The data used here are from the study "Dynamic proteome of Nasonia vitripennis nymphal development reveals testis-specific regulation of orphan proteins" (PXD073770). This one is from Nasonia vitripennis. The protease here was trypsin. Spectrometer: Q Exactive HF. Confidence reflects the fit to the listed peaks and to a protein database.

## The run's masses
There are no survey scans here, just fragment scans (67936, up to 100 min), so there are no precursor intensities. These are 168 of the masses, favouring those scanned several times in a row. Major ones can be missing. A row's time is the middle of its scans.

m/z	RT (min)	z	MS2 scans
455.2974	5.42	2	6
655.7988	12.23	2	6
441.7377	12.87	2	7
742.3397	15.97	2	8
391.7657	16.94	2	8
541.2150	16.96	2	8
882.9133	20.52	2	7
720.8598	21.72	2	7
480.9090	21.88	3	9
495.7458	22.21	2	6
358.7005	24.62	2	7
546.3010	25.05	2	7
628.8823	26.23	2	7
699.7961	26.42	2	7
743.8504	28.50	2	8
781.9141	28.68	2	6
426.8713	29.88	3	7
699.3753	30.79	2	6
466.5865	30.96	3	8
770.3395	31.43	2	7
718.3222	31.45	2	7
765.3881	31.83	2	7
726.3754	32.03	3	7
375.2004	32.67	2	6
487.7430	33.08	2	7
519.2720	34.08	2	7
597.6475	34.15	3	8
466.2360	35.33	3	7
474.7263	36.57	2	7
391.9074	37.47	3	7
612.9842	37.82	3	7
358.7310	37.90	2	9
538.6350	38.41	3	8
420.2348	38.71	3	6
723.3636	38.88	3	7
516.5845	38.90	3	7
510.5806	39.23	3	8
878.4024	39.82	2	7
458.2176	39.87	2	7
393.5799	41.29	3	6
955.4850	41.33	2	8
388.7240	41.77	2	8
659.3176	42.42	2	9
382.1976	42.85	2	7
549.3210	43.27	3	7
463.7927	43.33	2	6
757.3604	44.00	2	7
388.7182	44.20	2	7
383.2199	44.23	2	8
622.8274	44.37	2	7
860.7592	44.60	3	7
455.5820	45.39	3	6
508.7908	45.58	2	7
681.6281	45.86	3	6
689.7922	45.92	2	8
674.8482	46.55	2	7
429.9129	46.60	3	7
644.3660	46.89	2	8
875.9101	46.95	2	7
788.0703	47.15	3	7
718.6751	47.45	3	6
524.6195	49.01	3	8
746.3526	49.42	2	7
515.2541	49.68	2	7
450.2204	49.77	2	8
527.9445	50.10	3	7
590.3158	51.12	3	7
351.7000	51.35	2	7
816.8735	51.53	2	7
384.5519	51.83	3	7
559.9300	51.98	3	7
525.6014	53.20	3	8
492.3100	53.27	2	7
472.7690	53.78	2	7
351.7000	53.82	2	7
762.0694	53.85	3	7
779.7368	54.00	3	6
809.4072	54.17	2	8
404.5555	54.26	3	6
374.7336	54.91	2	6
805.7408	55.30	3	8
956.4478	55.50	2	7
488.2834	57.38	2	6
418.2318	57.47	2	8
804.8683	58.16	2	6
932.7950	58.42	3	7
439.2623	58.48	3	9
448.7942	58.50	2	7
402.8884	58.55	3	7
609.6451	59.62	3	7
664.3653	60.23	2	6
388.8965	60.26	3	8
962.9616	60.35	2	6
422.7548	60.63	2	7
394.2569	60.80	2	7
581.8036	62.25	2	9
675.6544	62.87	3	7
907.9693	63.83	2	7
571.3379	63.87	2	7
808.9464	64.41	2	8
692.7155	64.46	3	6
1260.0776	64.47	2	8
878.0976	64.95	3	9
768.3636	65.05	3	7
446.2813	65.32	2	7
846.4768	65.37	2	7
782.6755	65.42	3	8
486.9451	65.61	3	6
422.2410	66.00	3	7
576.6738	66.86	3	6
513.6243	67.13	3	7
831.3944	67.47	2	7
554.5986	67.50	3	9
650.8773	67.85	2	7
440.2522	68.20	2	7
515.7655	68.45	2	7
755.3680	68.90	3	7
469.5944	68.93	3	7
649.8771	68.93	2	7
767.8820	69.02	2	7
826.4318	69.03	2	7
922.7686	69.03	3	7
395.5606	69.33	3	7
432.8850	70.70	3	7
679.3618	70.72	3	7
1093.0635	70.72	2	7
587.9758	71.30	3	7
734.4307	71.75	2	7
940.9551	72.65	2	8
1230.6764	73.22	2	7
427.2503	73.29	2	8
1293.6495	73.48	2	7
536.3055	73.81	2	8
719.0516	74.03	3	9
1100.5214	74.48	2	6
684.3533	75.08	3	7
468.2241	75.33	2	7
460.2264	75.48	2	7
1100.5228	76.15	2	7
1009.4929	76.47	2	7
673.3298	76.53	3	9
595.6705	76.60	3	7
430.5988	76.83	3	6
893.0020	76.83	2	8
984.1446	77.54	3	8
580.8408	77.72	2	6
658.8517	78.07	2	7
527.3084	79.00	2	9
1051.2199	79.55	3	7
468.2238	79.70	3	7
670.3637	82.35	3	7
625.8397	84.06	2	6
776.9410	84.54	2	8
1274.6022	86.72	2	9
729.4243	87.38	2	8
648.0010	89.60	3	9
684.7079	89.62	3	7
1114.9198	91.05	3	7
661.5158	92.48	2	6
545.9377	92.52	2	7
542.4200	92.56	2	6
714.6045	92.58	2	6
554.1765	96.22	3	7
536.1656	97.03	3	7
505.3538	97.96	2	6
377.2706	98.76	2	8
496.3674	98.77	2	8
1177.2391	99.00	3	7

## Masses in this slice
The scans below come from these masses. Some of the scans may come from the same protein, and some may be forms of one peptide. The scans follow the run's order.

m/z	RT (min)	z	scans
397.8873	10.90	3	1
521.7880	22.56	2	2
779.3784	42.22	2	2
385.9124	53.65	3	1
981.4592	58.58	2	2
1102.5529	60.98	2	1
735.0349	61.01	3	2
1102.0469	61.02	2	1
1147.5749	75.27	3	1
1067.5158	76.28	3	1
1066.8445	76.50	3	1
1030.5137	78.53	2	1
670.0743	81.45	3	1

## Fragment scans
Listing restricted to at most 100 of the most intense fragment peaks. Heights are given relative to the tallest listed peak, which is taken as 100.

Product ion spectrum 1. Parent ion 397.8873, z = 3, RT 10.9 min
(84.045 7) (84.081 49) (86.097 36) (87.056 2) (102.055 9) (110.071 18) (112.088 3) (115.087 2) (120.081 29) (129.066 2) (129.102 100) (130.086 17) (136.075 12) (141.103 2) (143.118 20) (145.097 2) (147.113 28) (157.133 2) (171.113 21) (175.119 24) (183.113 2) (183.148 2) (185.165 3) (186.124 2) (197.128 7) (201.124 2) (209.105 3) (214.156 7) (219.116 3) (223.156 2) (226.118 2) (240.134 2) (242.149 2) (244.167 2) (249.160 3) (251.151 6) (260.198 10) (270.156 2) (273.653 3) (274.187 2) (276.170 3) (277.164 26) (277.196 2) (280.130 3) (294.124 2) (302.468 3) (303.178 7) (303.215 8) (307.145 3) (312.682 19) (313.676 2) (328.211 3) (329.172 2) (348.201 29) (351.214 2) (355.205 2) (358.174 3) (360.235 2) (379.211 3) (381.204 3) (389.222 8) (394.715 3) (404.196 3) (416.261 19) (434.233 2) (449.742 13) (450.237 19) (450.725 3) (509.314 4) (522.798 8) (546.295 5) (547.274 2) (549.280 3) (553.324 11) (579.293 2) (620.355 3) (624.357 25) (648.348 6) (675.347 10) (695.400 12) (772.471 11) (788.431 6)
First choice: FKQIENEKR [very strong]
Peak identities: y(1) = 175.119 | y(2) = 303.215 | y(4) = 546.295 | y(4)^2+ = 273.653 | y(5) = 675.347 | y(6) = 788.431 | y(6)^2+ = 394.715 | y(8)^2+ = 522.798 | b(2) = 276.170 | y(5)-H2O^2+ = 329.172 | y(7)-H2O^2+ = 449.742 | y(7)-NH3^2+ = 450.237 | Imm-E-H2O = 84.045 | Imm-K-NH3 = 84.081 | Imm-L/I = 86.097 | Imm-N = 87.056 | Imm-E = 102.055 | Imm-R-NH3 = 112.088 | Imm-F = 120.081
Apparently also in the isolation window: VAAHLQR/2 at m/z 397.74, with b(2) = 171.113 | b(3) = 242.149 | y(2) = 303.178 | b(4) = 379.211 | y(3) = 416.261 | y(4) = 553.324 | b(6) = 620.355 | y(5) = 624.357 | y(6) = 695.400

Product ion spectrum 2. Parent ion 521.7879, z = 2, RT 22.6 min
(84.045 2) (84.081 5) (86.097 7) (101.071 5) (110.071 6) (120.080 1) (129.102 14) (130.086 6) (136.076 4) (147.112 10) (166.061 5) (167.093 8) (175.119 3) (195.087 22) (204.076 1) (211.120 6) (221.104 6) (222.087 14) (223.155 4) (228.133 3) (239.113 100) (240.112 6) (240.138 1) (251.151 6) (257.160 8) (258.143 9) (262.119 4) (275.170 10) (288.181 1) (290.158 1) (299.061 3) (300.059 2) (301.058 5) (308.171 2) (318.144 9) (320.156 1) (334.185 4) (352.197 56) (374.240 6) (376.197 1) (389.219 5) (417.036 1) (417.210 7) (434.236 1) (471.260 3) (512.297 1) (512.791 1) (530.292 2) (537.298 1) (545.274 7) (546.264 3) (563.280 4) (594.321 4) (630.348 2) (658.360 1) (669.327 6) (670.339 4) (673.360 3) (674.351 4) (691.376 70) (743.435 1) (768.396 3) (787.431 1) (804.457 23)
First choice: THLPGYVQK [very strong]
Peak identities: y(1) = 147.112 | y(2) = 275.170 | y(3) = 374.240 | y(4) = 537.298 | y(5) = 594.321 | y(6) = 691.376 | y(7) = 804.457 | y(8)^2+ = 471.260 | b(2) = 239.113 | b(3) = 352.197 | b(6) = 669.327 | b(7) = 768.396 | y(1)-H2O = 129.102 | y(1)-NH3 = 130.086 | y(2)-H2O = 257.160 | y(2)-NH3 = 258.143 | y(6)-NH3 = 674.351 | y(7)-NH3 = 787.431 | b(2)-H2O = 221.104 | b(3)-H2O = 334.185 | a(2) = 211.120 | int(HL-CO) = 223.155 | int(VQ) = 228.133 | int(HL) = 251.151 | int(PGY) = 318.144 | int(GYV) = 320.156 | int(PGYV) = 417.210 | int(PGYVQ) = 545.274 | Imm-Q-NH3 = 84.045 | Imm-K-NH3 = 84.081 | Imm-L/I = 86.097 | Imm-Q = 101.071 | Imm-H = 110.071 | Imm-Y = 136.076

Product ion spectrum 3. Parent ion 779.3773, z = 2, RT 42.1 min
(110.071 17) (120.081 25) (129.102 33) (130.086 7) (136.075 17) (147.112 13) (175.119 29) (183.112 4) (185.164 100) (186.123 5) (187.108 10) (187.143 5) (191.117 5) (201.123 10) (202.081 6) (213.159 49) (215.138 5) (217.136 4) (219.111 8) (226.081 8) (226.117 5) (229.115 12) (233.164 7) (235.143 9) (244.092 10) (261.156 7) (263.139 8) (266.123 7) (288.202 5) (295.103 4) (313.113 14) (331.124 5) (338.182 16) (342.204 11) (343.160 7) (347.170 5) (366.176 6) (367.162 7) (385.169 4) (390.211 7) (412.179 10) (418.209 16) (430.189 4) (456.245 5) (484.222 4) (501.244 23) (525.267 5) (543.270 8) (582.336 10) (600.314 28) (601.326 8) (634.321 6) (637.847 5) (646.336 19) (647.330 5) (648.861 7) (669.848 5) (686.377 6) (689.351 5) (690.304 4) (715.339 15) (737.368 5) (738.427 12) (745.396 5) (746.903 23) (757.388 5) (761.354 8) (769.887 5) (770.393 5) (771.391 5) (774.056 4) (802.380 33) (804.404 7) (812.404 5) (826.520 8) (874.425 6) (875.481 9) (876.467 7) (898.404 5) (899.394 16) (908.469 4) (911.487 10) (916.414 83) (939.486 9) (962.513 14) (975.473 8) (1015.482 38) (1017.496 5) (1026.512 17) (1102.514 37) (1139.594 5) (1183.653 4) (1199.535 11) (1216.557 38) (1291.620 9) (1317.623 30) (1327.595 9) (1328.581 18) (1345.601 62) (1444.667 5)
First choice: IVENSVNSDVYYR [very strong]
Peak identities: y(1) = 175.119 | y(2) = 338.182 | y(3) = 501.244 | y(4) = 600.314 | y(5) = 715.339 | y(7) = 916.414 | y(8) = 1015.482 | y(9) = 1102.514 | y(10) = 1216.557 | y(11) = 1345.601 | y(12) = 1444.667 | b(2) = 213.159 | b(3) = 342.204 | b(4) = 456.245 | y(3)-NH3 = 484.222 | y(7)-H2O = 898.404 | y(7)-NH3 = 899.394 | y(10)-NH3 = 1199.535 | y(11)-H2O = 1327.595 | y(11)-NH3 = 1328.581 | b(5)-H2O = 525.267 | a(2) = 185.164 | int(SV) = 187.108 | int(NS) = 202.081 | int(EN-H2O) = 226.081 | int(VY-CO) = 235.143 | int(EN) = 244.092 | int(VY) = 263.139 | int(ENS-H2O) = 313.113 | int(ENS) = 331.124 | int(VEN) = 343.160 | Imm-Y = 136.075

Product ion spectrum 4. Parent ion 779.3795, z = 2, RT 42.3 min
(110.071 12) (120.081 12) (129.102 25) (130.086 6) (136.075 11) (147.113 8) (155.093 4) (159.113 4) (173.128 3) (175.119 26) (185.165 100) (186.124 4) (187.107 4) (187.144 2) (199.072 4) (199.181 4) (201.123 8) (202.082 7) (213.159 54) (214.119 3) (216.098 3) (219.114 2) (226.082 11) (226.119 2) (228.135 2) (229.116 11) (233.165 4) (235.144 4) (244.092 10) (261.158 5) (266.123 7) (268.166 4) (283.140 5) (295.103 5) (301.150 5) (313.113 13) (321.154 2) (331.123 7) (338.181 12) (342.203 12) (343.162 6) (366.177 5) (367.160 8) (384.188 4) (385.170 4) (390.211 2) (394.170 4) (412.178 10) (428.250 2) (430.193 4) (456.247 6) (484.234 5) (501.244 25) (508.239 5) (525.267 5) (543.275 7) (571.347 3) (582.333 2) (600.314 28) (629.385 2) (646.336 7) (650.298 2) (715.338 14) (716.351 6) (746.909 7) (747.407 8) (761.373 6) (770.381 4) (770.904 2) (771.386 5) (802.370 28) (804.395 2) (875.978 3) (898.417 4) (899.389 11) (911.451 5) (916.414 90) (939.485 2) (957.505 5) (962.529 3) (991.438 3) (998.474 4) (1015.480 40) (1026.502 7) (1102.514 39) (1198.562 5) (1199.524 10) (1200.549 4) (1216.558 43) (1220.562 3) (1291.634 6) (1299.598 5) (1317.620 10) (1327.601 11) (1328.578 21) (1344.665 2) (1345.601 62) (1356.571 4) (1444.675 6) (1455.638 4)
Same precursor as scan 3 and at about the same time. Recurring here: scan 3's y(4), y(5), y(7), y(8), y(9), y(10), y(11) and y(12).
First choice: IVENSVNSDVYYR [very strong]
Peak identities: y(1) = 175.119 | y(2) = 338.181 | y(3) = 501.244 | y(4) = 600.314 | y(5) = 715.338 | y(6) = 802.370 | y(7) = 916.414 | y(8) = 1015.480 | y(8)^2+ = 508.239 | y(9) = 1102.514 | y(10) = 1216.558 | y(11) = 1345.601 | y(12) = 1444.675 | b(2) = 213.159 | b(3) = 342.203 | b(4) = 456.247 | b(5) = 543.275 | b(11) = 1220.562 | y(2)-NH3 = 321.154 | y(7)-NH3 = 899.389 | y(10)-NH3 = 1199.524 | y(11)-H2O = 1327.601 | y(11)-NH3 = 1328.578 | b(5)-H2O = 525.267 | a(2) = 185.165 | a(4) = 428.250 | p-H2O^2+ = 770.381 | int(SV-CO) = 159.113 | int(VN-CO) = 186.124 | int(SV) = 187.107 | int(VE-CO) = 201.123 | int(NS) = 202.082 | int(VN) = 214.119 | int(EN-CO) = 216.098 | int(EN-H2O) = 226.082 | int(VE) = 229.116 | int(EN) = 244.092 | int(NSV-H2O) = 283.140 | int(NSV) = 301.150 | int(ENS-H2O) = 313.113 | int(ENS) = 331.123 | int(VEN) = 343.162 | int(VENS) = 430.193 | Imm-Y = 136.075

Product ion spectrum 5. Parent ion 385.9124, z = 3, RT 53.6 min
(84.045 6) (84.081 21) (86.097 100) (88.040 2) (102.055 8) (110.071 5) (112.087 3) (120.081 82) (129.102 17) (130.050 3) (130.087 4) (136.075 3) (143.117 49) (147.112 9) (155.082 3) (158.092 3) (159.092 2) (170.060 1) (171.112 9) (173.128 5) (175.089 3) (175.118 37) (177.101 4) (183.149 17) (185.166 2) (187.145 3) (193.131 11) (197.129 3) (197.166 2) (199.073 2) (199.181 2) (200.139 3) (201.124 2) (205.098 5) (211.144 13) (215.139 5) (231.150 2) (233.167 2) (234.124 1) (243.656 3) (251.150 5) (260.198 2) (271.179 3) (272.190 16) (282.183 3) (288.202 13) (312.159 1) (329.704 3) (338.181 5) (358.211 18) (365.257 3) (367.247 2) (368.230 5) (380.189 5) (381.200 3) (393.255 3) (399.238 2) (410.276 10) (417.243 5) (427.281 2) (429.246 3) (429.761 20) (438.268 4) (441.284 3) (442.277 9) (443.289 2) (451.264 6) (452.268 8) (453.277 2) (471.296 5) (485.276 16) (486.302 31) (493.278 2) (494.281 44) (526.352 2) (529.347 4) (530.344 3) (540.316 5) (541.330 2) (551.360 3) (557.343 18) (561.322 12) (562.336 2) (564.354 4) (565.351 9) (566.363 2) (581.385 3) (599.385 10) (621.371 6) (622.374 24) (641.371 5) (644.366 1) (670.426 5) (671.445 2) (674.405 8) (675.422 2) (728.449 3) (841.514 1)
First choice: KAPLFITPLR [very strong]
Peak identities: y(1) = 175.118 | y(2) = 288.202 | y(3)^2+ = 193.131 | y(4) = 486.302 | y(4)^2+ = 243.656 | y(5) = 599.385 | b(2) = 200.139 | b(4) = 410.276 | b(5) = 557.343 | b(6) = 670.426 | y(1)-NH3 = 158.092 | y(2)-NH3 = 271.179 | y(3)-H2O = 367.247 | y(3)-NH3 = 368.230 | y(6)-H2O = 728.449 | b(4)-NH3^2+ = 197.129 | b(5)-NH3 = 540.316 | a(5) = 529.347 | int(PL-CO) = 183.149 | int(IT-CO) = 187.145 | int(PL) = 211.144 | int(IT) = 215.139 | int(APL) = 282.183 | int(PLF) = 358.211 | int(APLF) = 429.246 | int(PLFI) = 471.296 | Imm-K-NH3 = 84.081 | Imm-L/I = 86.097 | Imm-R-NH3 = 112.087 | Imm-F = 120.081

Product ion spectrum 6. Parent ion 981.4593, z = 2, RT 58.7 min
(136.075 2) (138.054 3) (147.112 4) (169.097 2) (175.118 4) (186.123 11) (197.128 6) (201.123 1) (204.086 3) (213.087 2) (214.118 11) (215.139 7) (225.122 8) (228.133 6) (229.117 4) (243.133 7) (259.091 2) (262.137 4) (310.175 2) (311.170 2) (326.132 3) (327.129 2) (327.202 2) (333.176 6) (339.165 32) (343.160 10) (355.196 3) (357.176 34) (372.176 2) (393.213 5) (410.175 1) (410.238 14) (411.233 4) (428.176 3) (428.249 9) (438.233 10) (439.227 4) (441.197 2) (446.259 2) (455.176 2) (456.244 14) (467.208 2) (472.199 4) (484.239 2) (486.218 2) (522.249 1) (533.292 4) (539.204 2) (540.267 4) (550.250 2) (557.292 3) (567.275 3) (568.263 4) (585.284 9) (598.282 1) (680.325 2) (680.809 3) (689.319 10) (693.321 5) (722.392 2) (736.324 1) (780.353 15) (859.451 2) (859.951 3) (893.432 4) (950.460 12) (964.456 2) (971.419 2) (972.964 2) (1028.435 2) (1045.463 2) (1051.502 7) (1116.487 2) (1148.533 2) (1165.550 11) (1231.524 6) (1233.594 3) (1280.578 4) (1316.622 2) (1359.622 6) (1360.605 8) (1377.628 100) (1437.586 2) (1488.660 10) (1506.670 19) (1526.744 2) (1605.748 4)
First choice: ELNVEPDNTGLSC[Carbamidomethyl]SLADK [very strong]
Peak identities: y(1) = 147.112 | y(2) = 262.137 | y(3) = 333.176 | y(4) = 446.259 | y(5) = 533.292 | y(6) = 693.321 | y(7) = 780.353 | y(8) = 893.432 | y(9) = 950.460 | y(10) = 1051.502 | y(11) = 1165.550 | y(12) = 1280.578 | y(13) = 1377.628 | y(13)^2+ = 689.319 | y(14) = 1506.670 | y(15) = 1605.748 | b(2) = 243.133 | b(3) = 357.176 | b(4) = 456.244 | b(5) = 585.284 | y(4)-H2O = 428.249 | y(11)-NH3 = 1148.533 | y(13)-H2O = 1359.622 | y(13)-NH3 = 1360.605 | y(13)-NH3^2+ = 680.809 | y(14)-H2O = 1488.660 | b(2)-H2O = 225.122 | b(3)-H2O = 339.165 | b(4)-H2O = 438.233 | b(5)-H2O = 567.275 | b(5)-NH3 = 568.263 | a(2) = 215.139 | a(5) = 557.292 | int(NV-CO) = 186.123 | int(LS) = 201.123 | int(PD) = 213.087 | int(NV) = 214.118 | int(LN) = 228.133 | int(VE) = 229.117 | int(PDN) = 327.129 | int(LNV) = 327.202 | int(NVE) = 343.160 | int(PDNT) = 428.176 | int(VEPD) = 441.197 | int(PDNTGL) = 598.282

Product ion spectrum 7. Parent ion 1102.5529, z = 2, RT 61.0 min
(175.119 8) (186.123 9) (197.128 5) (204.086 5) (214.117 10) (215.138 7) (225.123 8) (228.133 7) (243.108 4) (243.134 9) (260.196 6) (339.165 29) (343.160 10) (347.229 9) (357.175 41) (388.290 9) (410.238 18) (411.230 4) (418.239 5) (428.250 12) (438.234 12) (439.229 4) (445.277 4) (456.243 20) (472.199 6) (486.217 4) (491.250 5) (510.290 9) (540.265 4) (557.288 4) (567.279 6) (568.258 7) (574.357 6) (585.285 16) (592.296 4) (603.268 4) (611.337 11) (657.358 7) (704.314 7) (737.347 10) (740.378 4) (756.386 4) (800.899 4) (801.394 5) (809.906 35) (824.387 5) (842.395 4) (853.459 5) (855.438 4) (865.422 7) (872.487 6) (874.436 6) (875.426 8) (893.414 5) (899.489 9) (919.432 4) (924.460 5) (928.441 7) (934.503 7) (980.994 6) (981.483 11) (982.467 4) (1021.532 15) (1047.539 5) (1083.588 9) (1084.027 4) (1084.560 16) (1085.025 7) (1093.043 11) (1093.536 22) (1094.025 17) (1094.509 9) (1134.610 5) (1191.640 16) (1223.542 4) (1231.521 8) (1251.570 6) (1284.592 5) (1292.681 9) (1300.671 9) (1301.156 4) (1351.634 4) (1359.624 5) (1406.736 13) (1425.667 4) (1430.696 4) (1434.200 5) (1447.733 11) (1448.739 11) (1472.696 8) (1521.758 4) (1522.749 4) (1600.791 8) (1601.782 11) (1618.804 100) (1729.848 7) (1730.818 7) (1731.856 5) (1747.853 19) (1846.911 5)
First choice: ELNVEPDNTGLSC[Carbamidomethyl]SLADKIK as its M+1 isotope [very strong]
Peak identities: y(2) = 260.196 | y(3) = 388.290 | y(5) = 574.357 | y(8) = 934.503 | y(9) = 1021.532 | y(10) = 1134.610 | y(11) = 1191.640 | y(12) = 1292.681 | y(13) = 1406.736 | y(14) = 1521.758 | y(15) = 1618.804 | y(15)^2+ = 809.906 | y(16) = 1747.853 | y(16)^2+ = 874.436 | y(17) = 1846.911 | y(18)^2+ = 980.994 | b(2) = 243.134 | b(3) = 357.175 | b(4) = 456.243 | b(5) = 585.285 | y(15)-H2O = 1600.791 | y(15)-NH3 = 1601.782 | y(15)-H2O^2+ = 800.899 | y(15)-NH3^2+ = 801.394 | y(16)-H2O = 1729.848 | y(16)-NH3 = 1730.818 | y(16)-H2O^2+ = 865.422 | b(2)-H2O = 225.123 | b(3)-H2O = 339.165 | b(4)-H2O = 438.234 | b(5)-H2O = 567.279 | b(5)-NH3 = 568.258 | b(12)-H2O = 1251.570 | a(2) = 215.138 | a(4) = 428.250 | a(5) = 557.288 | p-H2O^2+ = 1093.043 | p-NH3^2+ = 1093.536 | int(NV-CO) = 186.123 | int(NV) = 214.117 | int(LN) = 228.133 | int(NVE) = 343.160 | y(14) M+1 = 1522.749

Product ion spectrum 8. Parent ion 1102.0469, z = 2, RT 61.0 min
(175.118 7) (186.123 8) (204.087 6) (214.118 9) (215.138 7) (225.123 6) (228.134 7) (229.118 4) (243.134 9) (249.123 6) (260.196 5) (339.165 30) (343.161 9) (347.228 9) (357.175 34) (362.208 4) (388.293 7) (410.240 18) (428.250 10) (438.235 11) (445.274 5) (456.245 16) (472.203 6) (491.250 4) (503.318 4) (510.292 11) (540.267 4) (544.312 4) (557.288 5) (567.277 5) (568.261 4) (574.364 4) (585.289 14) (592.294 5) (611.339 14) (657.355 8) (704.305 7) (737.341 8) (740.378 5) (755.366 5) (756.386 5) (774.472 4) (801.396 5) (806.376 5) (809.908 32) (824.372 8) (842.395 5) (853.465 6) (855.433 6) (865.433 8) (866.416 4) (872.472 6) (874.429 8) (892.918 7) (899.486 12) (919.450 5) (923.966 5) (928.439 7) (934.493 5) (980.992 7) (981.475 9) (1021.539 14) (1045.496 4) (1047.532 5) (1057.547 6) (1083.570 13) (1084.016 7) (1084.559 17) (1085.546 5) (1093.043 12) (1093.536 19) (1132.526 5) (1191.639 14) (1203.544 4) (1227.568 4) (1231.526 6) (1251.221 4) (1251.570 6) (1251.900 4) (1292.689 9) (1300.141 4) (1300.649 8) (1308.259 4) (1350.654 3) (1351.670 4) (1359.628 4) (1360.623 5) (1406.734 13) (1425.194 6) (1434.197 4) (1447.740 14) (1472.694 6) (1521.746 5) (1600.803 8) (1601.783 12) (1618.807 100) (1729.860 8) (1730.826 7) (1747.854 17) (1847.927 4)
Compared with scan 6, the neutral mass is about 241.18 Da heavier. The peaks in common include scan 6's b(2), b(3), b(4) and b(5). Shifted by that mass: scan 6's y(1) to 388.293 (y(3) here), y(2) to 503.318 (y(4) here), y(5) to 774.472 (y(7) here), y(6) to 934.493 (y(8) here), y(7) to 1021.539 (y(9) here).
First choice: ELNVEPDNTGLSC[Carbamidomethyl]SLADKIK [very strong]
Peak identities: y(2) = 260.196 | y(3) = 388.293 | y(4) = 503.318 | y(7) = 774.472 | y(8) = 934.493 | y(9) = 1021.539 | y(11) = 1191.639 | y(12) = 1292.689 | y(13) = 1406.734 | y(14) = 1521.746 | y(15) = 1618.807 | y(15)^2+ = 809.908 | y(16) = 1747.854 | y(16)^2+ = 874.429 | y(17)^2+ = 923.966 | y(18)^2+ = 980.992 | b(2) = 243.134 | b(3) = 357.175 | b(4) = 456.245 | b(5) = 585.289 | y(15)-H2O = 1600.803 | y(15)-NH3 = 1601.783 | y(15)-NH3^2+ = 801.396 | y(16)-NH3 = 1730.826 | y(16)-H2O^2+ = 865.433 | b(2)-H2O = 225.123 | b(3)-H2O = 339.165 | b(4)-H2O = 438.235 | b(5)-H2O = 567.277 | b(5)-NH3 = 568.261 | a(2) = 215.138 | a(4) = 428.250 | p-H2O^2+ = 1093.043 | p-NH3^2+ = 1093.536 | int(NV-CO) = 186.123 | int(NV) = 214.118 | int(LN) = 228.134 | int(VE) = 229.118 | int(NVE) = 343.161

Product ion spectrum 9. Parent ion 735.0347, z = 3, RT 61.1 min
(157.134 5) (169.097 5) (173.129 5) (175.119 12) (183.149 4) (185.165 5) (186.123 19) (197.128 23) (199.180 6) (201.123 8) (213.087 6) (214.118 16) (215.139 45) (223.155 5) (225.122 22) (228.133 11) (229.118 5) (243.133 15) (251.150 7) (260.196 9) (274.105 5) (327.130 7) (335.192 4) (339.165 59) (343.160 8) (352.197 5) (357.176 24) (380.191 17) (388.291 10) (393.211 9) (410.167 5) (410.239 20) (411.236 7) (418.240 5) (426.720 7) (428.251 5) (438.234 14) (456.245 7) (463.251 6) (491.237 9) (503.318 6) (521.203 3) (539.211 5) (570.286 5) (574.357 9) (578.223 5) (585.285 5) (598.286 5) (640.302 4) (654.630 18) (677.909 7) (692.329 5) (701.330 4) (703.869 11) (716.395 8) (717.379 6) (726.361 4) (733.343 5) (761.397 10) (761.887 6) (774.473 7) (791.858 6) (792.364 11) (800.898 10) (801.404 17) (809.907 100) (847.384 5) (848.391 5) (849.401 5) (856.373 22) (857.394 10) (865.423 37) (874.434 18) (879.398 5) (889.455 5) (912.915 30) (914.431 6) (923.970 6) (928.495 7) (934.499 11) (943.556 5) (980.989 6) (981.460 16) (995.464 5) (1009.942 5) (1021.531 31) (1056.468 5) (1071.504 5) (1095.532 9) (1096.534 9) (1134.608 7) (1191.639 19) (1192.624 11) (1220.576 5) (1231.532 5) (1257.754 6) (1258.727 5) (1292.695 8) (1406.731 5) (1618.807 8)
The same neutral mass as scan 8, at another charge and at about the same time. The peaks in common include that scan's y(11), y(12), y(13), y(15), y(15)^2+, y(16)^2+, y(17)^2+ and y(18)^2+.
First choice: ELNVEPDNTGLSC[Carbamidomethyl]SLADKIK [very strong]
Peak identities: y(2) = 260.196 | y(3) = 388.291 | y(4) = 503.318 | y(5) = 574.357 | y(7) = 774.473 | y(8) = 934.499 | y(9) = 1021.531 | y(10) = 1134.608 | y(11) = 1191.639 | y(12) = 1292.695 | y(13) = 1406.731 | y(13)^2+ = 703.869 | y(15) = 1618.807 | y(15)^2+ = 809.907 | y(16)^2+ = 874.434 | y(17)^2+ = 923.970 | y(18)^2+ = 980.989 | b(2) = 243.133 | b(3) = 357.176 | b(4) = 456.245 | b(5) = 585.285 | y(15)-H2O^2+ = 800.898 | y(15)-NH3^2+ = 801.404 | y(16)-H2O^2+ = 865.423 | b(2)-H2O = 225.122 | b(3)-H2O = 339.165 | b(4)-H2O = 438.234 | a(2) = 215.139 | a(4) = 428.251 | int(LS-CO) = 173.129 | int(NV-CO) = 186.123 | int(LS) = 201.123 | int(PD) = 213.087 | int(NV) = 214.118 | int(LN) = 228.133 | int(VE) = 229.118 | int(PDN) = 327.130 | int(NVE) = 343.160 | int(PDNTGL) = 598.286

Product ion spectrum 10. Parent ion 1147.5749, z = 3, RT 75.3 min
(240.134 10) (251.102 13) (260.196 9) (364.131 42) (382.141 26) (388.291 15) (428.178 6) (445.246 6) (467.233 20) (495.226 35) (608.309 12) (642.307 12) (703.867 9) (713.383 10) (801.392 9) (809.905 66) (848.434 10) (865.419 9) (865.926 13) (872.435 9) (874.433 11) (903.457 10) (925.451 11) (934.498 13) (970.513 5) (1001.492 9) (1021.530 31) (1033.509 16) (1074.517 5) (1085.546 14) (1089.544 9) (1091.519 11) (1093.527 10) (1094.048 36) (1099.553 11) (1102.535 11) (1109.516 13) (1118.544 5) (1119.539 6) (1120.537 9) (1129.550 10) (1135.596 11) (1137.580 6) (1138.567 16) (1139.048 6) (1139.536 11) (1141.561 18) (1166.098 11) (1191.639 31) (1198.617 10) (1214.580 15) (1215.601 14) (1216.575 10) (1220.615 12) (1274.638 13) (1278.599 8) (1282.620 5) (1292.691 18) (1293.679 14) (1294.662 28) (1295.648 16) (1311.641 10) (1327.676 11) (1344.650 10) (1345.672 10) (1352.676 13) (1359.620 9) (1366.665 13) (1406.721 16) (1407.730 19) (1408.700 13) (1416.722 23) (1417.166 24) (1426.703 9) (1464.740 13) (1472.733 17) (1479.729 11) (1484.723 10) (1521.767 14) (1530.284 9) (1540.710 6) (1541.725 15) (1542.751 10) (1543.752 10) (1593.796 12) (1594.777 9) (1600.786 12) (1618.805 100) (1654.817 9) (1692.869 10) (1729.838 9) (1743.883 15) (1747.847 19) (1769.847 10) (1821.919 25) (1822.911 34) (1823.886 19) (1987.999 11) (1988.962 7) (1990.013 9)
First choice: YSMIIEDGTVKELNVEPDNTGLSC[Carbamidomethyl]SLADKIK as its M+1 isotope [very strong]
Peak identities: y(2) = 260.196 | y(3) = 388.291 | y(8) = 934.498 | y(9) = 1021.530 | y(11) = 1191.639 | y(12) = 1292.691 | y(13) = 1406.721 | y(13)^2+ = 703.867 | y(14) = 1521.767 | y(15) = 1618.805 | y(15)^2+ = 809.905 | y(16) = 1747.847 | y(16)^2+ = 874.433 | y(21)^2+ = 1166.098 | y(24)^2+ = 1294.662 | b(2) = 251.102 | b(3) = 382.141 | b(4) = 495.226 | b(5) = 608.309 | b(10) = 1109.516 | b(12) = 1366.665 | b(13) = 1479.729 | b(14) = 1593.796 | b(15) = 1692.869 | b(19)^2+ = 1074.517 | y(15)-H2O = 1600.786 | y(15)-NH3^2+ = 801.392 | y(16)-H2O = 1729.838 | y(16)-H2O^2+ = 865.419 | y(16)-NH3^2+ = 865.926 | y(20)-NH3^2+ = 1093.527 | y(27)-NH3^2+ = 1464.740 | b(3)-H2O = 364.131 | b(10)-H2O = 1091.519 | a(4) = 467.233 | p-NH3^3+ = 1141.561 | int(PDNT) = 428.178 | int(SMII) = 445.246 | y(13) M+1 = 1407.730

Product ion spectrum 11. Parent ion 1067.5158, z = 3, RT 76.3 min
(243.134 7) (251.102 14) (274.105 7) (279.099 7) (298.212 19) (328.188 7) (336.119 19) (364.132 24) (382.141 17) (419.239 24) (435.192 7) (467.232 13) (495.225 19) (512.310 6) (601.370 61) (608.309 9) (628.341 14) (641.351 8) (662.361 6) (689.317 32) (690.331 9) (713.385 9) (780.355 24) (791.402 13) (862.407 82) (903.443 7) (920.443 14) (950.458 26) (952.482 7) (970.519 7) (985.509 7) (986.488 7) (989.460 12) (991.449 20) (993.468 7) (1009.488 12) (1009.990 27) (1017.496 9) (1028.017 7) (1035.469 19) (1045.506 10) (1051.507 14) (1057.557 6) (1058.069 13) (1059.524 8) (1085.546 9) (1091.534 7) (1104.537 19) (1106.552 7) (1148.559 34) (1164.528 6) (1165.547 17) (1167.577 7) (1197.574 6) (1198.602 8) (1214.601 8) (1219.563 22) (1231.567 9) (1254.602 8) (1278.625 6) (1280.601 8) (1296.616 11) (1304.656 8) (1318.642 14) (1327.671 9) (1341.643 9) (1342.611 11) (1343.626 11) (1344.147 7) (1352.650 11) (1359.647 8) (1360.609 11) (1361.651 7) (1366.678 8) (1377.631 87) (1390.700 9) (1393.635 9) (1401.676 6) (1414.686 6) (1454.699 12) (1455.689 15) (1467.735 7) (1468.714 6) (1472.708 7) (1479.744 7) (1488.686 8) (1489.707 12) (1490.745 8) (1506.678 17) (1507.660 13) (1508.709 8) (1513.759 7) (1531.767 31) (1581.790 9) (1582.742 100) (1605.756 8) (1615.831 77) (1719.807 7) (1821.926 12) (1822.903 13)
First choice: YSMIIEDGTVKELNVEPDNTGLSC[Carbamidomethyl]SLADK as its M+2 isotope [very strong]
Peak identities: y(7) = 780.355 | y(9) = 950.458 | y(10) = 1051.507 | y(11) = 1165.547 | y(13) = 1377.631 | y(13)^2+ = 689.317 | y(14) = 1506.678 | y(15) = 1605.756 | y(16) = 1719.807 | y(19)^2+ = 1045.506 | y(23)^2+ = 1231.567 | y(25)^2+ = 1352.650 | b(2) = 251.102 | b(3) = 382.141 | b(4) = 495.225 | b(5) = 608.309 | b(12) = 1366.678 | b(13) = 1479.744 | b(18)^2+ = 1017.496 | y(13)-NH3 = 1360.609 | y(14)-H2O = 1488.686 | y(25)-H2O^2+ = 1343.626 | y(25)-NH3^2+ = 1344.147 | b(3)-H2O = 364.132 | a(4) = 467.232 | int(DGT) = 274.105

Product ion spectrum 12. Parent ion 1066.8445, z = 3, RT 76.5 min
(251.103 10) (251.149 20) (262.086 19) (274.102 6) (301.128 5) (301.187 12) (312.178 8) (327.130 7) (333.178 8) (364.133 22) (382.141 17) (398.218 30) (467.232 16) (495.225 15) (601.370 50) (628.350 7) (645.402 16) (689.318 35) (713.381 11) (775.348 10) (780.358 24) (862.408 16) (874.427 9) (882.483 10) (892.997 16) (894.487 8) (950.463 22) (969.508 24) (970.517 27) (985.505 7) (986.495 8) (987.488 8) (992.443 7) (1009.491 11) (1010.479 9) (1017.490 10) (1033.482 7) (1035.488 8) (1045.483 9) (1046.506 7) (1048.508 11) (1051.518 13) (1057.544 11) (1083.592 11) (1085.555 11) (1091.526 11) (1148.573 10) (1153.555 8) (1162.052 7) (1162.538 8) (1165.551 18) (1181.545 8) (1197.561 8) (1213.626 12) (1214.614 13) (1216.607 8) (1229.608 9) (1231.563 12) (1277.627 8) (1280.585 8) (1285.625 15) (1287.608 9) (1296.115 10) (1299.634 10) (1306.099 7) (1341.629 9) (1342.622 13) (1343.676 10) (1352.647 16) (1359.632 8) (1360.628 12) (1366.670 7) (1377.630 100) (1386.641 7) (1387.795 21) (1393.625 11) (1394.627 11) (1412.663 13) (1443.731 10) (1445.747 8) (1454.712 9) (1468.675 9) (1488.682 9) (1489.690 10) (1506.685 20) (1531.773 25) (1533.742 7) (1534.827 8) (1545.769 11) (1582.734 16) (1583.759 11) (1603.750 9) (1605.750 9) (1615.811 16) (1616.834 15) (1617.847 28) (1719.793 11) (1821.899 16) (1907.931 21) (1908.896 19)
Against scan 6, the neutral mass is about 1236.61 Da heavier. The peaks in common include scan 6's y(9), y(10), y(11), y(12), y(13), y(13)^2+, y(14) and y(15). Shifted by that mass: that scan's b(5) to 1821.899 (b(16) here).
First choice: YSMIIEDGTVKELNVEPDNTGLSC[Carbamidomethyl]SLADK [very strong]
Peak identities: y(3) = 333.178 | y(7) = 780.358 | y(9) = 950.463 | y(10) = 1051.518 | y(11) = 1165.551 | y(12) = 1280.585 | y(13) = 1377.630 | y(13)^2+ = 689.318 | y(14) = 1506.685 | y(15) = 1605.750 | y(16) = 1719.793 | y(24)^2+ = 1296.115 | y(25)^2+ = 1352.647 | b(2) = 251.103 | b(3) = 382.141 | b(4) = 495.225 | b(12) = 1366.670 | b(16) = 1821.899 | b(18)^2+ = 1017.490 | b(21)^2+ = 1153.555 | y(10)-H2O = 1033.482 | y(13)-H2O = 1359.632 | y(13)-NH3 = 1360.628 | y(14)-H2O = 1488.682 | y(24)-NH3^2+ = 1287.608 | b(3)-H2O = 364.133 | b(9)-H2O = 992.443 | b(10)-H2O = 1091.526 | a(4) = 467.232 | int(DGT) = 274.102 | int(PDN) = 327.130 | y(14)-H2O M+1 = 1489.690

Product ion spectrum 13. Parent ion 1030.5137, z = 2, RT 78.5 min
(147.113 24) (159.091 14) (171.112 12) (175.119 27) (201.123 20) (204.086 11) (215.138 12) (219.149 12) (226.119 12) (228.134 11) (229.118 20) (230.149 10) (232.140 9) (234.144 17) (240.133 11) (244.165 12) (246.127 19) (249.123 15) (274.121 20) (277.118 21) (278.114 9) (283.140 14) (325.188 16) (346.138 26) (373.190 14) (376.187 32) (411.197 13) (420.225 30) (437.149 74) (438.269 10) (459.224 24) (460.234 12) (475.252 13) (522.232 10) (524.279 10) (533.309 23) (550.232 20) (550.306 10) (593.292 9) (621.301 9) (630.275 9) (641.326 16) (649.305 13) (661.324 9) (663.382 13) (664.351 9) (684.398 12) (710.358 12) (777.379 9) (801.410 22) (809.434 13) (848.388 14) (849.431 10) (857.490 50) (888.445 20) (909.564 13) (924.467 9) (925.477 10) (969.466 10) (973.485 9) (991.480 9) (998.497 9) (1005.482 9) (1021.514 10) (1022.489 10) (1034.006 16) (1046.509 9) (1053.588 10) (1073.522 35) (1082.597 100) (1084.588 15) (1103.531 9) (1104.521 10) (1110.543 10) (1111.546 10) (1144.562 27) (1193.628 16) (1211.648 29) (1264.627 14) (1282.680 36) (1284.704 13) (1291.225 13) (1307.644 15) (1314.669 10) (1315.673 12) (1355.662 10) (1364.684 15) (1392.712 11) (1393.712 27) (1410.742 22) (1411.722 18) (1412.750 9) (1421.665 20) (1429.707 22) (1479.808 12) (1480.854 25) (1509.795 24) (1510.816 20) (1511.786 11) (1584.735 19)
First choice: FEC[Carbamidomethyl]IVQAEPQPNIIWSK as its M+1 isotope [very strong]
Peak identities: y(1) = 147.113 | y(2) = 234.144 | y(3) = 420.225 | y(4) = 533.309 | y(7) = 857.490 | y(9) = 1082.597 | y(10) = 1211.648 | y(11) = 1282.680 | y(12) = 1410.742 | y(13) = 1509.795 | b(2) = 277.118 | b(3) = 437.149 | b(4) = 550.232 | b(5) = 649.305 | b(7) = 848.388 | y(10)-H2O = 1193.628 | y(12)-H2O = 1392.712 | y(12)-NH3 = 1393.712 | a(2) = 249.123 | p-NH3^2+ = 1021.514 | int(PNI) = 325.188 | int(C[Carbamidomethyl]IV) = 373.190 | int(PNII) = 438.269 | int(PQPNII) = 663.382 | Imm-W = 159.091

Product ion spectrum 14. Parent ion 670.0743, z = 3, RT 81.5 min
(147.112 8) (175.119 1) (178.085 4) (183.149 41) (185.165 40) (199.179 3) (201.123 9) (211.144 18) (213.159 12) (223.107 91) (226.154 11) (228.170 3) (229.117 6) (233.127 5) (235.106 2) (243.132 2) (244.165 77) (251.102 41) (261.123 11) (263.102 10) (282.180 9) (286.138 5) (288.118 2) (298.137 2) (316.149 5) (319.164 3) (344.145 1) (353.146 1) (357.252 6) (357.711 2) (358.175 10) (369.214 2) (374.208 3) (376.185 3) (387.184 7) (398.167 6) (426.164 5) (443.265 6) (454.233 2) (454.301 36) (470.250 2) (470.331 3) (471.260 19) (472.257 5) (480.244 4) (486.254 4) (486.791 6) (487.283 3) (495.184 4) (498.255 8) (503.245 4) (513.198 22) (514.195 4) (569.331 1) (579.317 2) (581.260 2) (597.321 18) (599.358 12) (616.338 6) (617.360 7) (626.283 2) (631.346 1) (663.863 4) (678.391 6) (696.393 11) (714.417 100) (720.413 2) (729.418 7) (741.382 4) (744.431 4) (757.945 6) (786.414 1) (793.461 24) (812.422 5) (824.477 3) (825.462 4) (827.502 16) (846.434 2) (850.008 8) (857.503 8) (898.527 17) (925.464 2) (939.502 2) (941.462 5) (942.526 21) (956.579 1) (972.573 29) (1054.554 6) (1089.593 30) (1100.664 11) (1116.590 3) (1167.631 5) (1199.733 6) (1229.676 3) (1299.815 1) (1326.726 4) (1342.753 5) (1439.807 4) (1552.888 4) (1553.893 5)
First choice: IVPIASEVVKPYIEILPK [very strong]
Peak identities: y(1) = 147.112 | y(2) = 244.165 | y(3) = 357.252 | y(4) = 470.331 | y(8) = 972.573 | y(8)^2+ = 486.791 | y(9) = 1100.664 | y(10) = 1199.733 | y(12)^2+ = 714.417 | y(13)^2+ = 757.945 | y(14)^2+ = 793.461 | y(15)^2+ = 850.008 | y(16)^2+ = 898.527 | y(16)^3+ = 599.358 | b(2) = 213.159 | y(2)-H2O = 226.154 | y(7)-H2O = 857.503 | a(2) = 185.165 | int(PIA) = 282.180 | int(ASE) = 288.118 | int(SEV-H2O) = 298.137 | int(SEV) = 316.149 | int(PIAS) = 369.214 | int(PYI) = 374.208 | int(ASEV) = 387.184 | int(PIASE) = 498.255 | int(PIASEV) = 597.321 | int(PYIEIL) = 729.418
Apparently also in the isolation window: VEGVVDEIILEASLAHGEK/3 at m/z 670.03, with b(2) = 229.117 | b(3) = 286.138 | y(7) = 741.382 | y(8) = 812.422 | y(9) = 941.462 | y(10) = 1054.554 | y(11) = 1167.631

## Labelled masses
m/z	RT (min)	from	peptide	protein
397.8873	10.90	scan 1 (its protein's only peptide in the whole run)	FKQIENEKR	Phosducin domain-containing protein (A0A7M7LS13) (rests on one peptide)
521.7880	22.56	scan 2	THLPGYVQK	Peroxiredoxin-5 (A0A7M7H9Y3)
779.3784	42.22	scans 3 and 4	IVENSVNSDVYYR	Ig-like domain-containing protein (A0A7M7QQW0)
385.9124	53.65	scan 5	KAPLFITPLR	Ig-like domain-containing protein (A0A7M7QQW0)
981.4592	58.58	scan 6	ELNVEPDNTGLSC[Carbamidomethyl]SLADK	Peroxiredoxin-5 (A0A7M7H9Y3)
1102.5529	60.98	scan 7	ELNVEPDNTGLSC[Carbamidomethyl]SLADKIK as its M+1 isotope	Peroxiredoxin-5 (A0A7M7H9Y3)
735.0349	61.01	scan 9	ELNVEPDNTGLSC[Carbamidomethyl]SLADKIK	Peroxiredoxin-5 (A0A7M7H9Y3)
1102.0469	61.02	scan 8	ELNVEPDNTGLSC[Carbamidomethyl]SLADKIK	Peroxiredoxin-5 (A0A7M7H9Y3)
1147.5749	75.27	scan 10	YSMIIEDGTVKELNVEPDNTGLSC[Carbamidomethyl]SLADKIK as its M+1 isotope	Peroxiredoxin-5 (A0A7M7H9Y3)
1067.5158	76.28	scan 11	YSMIIEDGTVKELNVEPDNTGLSC[Carbamidomethyl]SLADK as its M+2 isotope	Peroxiredoxin-5 (A0A7M7H9Y3)
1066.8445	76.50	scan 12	YSMIIEDGTVKELNVEPDNTGLSC[Carbamidomethyl]SLADK	Peroxiredoxin-5 (A0A7M7H9Y3)
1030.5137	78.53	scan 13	FEC[Carbamidomethyl]IVQAEPQPNIIWSK as its M+1 isotope	Ig-like domain-containing protein (A0A7M7QQW0)
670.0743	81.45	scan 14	IVPIASEVVKPYIEILPK	Ig-like domain-containing protein (A0A7M7QQW0)

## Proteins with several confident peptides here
- Scans 2, 6, 7, 8, 9, 10, 11 and 12: 5 peptides of Peroxiredoxin-5 (100115662, A0A7M7H9Y3). These scans cover residues 137-145 and 212-242 of its 242 residues.
- Scans 3, 4, 5, 13 and 14: 4 peptides of Ig-like domain-containing protein (A0A7M7QQW0). These scans cover residues 4795-4822, 4834-4850 and 4854-4866 of its 4914 residues.